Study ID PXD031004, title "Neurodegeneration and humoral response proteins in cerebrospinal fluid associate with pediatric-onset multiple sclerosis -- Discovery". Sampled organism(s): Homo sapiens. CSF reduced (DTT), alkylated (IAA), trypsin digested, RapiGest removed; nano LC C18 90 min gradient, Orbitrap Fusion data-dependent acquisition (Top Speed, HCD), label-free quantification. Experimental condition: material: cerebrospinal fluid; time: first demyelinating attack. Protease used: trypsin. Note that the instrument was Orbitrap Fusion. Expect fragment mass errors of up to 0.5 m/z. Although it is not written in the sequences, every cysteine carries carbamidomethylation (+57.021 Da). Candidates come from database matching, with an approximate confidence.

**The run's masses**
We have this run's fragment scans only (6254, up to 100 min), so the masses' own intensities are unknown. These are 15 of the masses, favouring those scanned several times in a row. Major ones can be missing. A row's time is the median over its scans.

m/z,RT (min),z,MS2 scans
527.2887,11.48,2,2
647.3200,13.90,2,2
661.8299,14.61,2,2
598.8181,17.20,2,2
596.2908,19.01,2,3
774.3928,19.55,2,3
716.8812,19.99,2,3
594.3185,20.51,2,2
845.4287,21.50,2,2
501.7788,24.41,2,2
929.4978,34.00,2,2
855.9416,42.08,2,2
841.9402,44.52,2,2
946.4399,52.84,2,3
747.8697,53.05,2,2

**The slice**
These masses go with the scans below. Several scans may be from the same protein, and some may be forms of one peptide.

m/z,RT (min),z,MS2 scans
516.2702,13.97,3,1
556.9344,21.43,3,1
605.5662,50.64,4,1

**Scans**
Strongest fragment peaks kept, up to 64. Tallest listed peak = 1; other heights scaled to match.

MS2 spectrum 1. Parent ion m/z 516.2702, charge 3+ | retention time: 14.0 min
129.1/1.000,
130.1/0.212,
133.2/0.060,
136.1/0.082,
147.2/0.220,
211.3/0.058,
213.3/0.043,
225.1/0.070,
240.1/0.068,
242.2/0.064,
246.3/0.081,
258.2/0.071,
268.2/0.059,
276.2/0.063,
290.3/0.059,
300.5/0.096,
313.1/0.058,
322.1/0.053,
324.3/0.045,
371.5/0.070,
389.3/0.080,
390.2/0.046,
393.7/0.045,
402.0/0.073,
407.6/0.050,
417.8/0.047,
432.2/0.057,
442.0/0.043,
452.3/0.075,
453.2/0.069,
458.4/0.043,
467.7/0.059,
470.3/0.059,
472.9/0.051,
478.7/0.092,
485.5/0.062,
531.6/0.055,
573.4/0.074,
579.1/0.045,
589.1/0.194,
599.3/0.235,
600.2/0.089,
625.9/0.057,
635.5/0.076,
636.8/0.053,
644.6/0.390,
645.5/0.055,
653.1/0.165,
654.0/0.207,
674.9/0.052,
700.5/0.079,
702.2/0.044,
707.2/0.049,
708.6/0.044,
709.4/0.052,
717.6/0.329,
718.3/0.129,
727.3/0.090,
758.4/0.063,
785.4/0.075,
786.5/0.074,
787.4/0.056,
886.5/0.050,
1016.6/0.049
Rank 1: LKECCEKPLLEK (confidence 0.90)
Source protein: Albumin (ALB, P02768)
Fragment matches: 129.1 = y1-H2O, 147.2 = y1, 225.1 = b2-NH3, 242.2 = b2, 258.2 = y2-H2O, 276.2 = y2, 300.5 = y5++, 389.3 = y3, 478.7 = y11+++, 589.1 = y9++, 599.3 = y5, 600.2 = y5 isotope, 644.6 = y10-H2O++, 653.1 = y10++, 717.6 = y11++, 727.3 = y6, 1016.6 = y8

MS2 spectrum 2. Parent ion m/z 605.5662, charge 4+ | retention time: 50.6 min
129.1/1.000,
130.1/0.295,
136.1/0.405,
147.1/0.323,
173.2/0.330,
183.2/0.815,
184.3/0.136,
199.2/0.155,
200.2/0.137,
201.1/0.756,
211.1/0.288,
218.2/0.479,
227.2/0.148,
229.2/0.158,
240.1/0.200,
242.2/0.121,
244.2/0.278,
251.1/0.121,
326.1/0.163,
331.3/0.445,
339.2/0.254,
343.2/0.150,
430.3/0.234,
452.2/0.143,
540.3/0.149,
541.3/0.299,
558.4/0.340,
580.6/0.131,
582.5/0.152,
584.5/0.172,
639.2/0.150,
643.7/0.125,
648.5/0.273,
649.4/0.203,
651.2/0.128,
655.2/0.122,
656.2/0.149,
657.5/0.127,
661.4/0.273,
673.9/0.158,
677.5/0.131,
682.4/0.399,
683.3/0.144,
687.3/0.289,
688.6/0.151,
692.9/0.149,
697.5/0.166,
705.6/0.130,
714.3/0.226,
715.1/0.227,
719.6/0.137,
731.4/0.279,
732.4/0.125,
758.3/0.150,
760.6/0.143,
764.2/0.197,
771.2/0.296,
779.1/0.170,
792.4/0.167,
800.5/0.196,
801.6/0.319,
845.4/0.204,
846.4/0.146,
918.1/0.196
Rank 1: EVDLKDYEDQQKQLEQVIAK (confidence 0.90)
Source protein: Fibrinogen alpha chain (FGA, P02671)
Fragment matches: 129.1 = y1-H2O, 136.1 = imm(Y), 147.1 = y1, 201.1 = a2, 211.1 = b2-H2O, 218.2 = y2, 229.2 = b2, 331.3 = y3, 430.3 = y4, 558.4 = y5, 682.4 = b11++ or b6-H2O, 687.3 = y6, 779.1 = y13++, 800.5 = y7, 845.4 = b7-H2O, 918.1 = y15++

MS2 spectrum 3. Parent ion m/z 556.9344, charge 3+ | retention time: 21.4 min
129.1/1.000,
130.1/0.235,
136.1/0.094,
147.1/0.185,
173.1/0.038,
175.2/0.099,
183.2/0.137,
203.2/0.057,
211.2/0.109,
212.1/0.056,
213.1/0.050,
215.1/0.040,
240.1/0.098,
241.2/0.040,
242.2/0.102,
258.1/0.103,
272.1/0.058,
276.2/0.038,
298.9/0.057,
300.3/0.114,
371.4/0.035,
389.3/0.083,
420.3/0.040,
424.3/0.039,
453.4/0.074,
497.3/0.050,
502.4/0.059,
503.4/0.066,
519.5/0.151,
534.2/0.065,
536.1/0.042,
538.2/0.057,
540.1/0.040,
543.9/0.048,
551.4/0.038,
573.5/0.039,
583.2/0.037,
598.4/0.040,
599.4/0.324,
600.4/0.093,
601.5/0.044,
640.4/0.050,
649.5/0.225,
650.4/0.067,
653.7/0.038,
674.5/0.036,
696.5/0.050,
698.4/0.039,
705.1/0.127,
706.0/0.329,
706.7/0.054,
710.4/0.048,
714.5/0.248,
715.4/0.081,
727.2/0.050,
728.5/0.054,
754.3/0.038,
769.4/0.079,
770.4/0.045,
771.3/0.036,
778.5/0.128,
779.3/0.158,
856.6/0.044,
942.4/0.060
Rank 1: EAGDSGPLTELEHWK (confidence 0.50); SDDFYTFGSIFLEK (confidence 0.10)
Source protein: Dynein axonemal heavy chain 8 (DNAH8, Q96JB1), if the peptide is right
Fragment matches (top candidate): 129.1 = y1-H2O, 147.1 = y1, 173.1 = a2, 183.2 = b2-H2O, 240.1 = b3-H2O, 258.1 = b3, 300.3 = y4++, 519.5 = y8-H2O++, 599.4 = y4, 706.0 = y12++, 727.2 = b8, 942.4 = y7

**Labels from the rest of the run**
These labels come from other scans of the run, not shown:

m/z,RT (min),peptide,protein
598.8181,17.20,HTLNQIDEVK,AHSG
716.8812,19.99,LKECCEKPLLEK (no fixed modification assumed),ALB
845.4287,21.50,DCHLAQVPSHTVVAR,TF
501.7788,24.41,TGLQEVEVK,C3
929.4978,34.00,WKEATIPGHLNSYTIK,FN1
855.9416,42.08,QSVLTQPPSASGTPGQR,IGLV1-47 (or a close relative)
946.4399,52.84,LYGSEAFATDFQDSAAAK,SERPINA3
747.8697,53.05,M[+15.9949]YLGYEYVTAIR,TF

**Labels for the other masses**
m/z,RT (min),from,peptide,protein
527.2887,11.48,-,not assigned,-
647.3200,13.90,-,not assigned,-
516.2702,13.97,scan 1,LKECCEKPLLEK,ALB
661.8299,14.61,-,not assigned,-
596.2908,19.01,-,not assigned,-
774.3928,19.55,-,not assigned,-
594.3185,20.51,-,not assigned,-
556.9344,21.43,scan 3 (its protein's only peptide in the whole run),EAGDSGPLTELEHWK (uncertain),"DNAH8, if the peptide is right (rests on one peptide)"
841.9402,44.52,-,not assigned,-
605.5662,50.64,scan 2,EVDLKDYEDQQKQLEQVIAK,FGA